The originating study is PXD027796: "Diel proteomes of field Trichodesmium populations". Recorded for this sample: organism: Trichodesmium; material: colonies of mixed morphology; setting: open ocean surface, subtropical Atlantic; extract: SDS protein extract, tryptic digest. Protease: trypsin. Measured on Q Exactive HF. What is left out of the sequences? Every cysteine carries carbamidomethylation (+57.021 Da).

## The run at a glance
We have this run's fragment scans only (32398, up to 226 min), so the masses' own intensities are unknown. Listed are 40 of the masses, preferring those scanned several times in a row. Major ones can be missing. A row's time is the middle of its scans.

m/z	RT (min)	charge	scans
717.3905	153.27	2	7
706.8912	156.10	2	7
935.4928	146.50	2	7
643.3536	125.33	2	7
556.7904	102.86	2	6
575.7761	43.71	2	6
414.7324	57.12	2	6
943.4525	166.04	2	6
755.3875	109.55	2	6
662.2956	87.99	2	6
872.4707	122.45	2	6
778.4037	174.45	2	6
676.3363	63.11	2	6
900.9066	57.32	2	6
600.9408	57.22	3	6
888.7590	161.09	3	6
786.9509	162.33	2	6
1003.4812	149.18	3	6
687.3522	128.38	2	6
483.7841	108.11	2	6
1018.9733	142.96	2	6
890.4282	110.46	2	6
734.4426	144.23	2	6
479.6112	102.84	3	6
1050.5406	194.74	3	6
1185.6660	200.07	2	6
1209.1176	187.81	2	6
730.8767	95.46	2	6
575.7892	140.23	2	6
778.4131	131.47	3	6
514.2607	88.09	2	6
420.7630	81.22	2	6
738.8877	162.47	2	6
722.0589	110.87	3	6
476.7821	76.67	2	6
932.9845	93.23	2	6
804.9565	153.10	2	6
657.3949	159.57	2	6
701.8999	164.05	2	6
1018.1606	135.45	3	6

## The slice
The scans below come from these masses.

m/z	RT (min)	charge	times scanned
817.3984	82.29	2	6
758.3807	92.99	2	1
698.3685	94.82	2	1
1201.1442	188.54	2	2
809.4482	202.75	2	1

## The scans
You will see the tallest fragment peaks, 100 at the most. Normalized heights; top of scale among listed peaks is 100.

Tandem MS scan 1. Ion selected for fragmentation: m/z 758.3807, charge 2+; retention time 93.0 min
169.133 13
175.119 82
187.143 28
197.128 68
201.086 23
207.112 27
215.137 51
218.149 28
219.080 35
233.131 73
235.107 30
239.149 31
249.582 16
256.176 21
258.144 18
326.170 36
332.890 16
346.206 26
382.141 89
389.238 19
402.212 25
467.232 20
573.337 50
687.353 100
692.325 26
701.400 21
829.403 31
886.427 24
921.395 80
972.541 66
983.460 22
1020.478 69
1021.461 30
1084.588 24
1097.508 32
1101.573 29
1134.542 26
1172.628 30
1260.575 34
Annotated peaks: nothing assigned
Sequences that fit: unassigned

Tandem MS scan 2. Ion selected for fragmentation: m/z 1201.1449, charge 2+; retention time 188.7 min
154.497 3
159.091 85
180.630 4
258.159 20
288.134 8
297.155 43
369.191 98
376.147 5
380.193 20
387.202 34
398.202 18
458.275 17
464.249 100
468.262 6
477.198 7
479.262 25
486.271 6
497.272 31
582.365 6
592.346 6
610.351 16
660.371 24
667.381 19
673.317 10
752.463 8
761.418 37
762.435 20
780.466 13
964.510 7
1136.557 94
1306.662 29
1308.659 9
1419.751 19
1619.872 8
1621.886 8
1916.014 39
Annotated peaks: nothing assigned
Sequences that fit: not identified

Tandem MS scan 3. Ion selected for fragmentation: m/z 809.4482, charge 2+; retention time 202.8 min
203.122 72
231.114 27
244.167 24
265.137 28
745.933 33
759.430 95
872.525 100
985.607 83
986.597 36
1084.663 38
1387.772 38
Annotated peaks: {"y7": 759.430, "y8 +L": 872.525, "y9 +L": 985.607, "y10 +V": 1084.663, "y13 +SSE": 1387.772, "b2 +MV": 231.114, "a2": 203.122}
Sequences that fit: {"MVSSEVLLSLLEAAR": 0.90}

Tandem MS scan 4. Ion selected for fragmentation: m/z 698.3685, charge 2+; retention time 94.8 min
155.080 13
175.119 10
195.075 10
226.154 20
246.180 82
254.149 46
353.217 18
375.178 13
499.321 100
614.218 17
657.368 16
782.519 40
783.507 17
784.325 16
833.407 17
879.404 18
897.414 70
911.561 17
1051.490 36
Annotated peaks: {"y2 +VK": 246.180, "y5 +PGV": 499.321, "y8 +GLL": 782.519, "y9 +E": 911.561, "b5": 614.218, "b7 +GL": 784.325, "b8 +L": 897.414, "b10 +PG": 1051.490, "b8-H2O": 879.404, "int(PG)": 155.080, "int(PGV)": 254.149, "int(PGVV)": 353.217}
Sequences that fit: {"EM[Oxidation]AHEGLLPGVVK": 0.98}

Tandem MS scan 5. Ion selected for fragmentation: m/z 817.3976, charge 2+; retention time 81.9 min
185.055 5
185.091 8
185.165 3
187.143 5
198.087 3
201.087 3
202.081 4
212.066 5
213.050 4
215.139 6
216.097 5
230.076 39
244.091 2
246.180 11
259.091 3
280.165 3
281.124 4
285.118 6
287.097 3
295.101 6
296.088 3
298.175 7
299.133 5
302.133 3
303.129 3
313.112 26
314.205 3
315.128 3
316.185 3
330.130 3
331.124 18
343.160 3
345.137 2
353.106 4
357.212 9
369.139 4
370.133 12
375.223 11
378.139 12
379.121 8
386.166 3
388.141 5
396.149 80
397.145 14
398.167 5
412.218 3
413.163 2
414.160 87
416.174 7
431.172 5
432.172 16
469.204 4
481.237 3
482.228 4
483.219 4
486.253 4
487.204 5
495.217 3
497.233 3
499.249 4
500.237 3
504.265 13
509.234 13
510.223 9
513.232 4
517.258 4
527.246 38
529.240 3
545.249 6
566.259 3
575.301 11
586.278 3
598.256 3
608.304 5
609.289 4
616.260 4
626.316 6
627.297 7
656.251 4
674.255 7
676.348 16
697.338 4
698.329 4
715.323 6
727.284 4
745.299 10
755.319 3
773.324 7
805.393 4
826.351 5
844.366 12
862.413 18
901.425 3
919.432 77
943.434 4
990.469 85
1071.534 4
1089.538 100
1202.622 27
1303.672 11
Annotated peaks: nothing assigned
Sequences that fit: no reliable match

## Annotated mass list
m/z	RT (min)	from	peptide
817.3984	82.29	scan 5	unassigned
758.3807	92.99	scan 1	unassigned
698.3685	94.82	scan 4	EM[Oxidation]AHEGLLPGVVK
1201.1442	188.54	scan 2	unassigned
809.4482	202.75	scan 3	MVSSEVLLSLLEAAR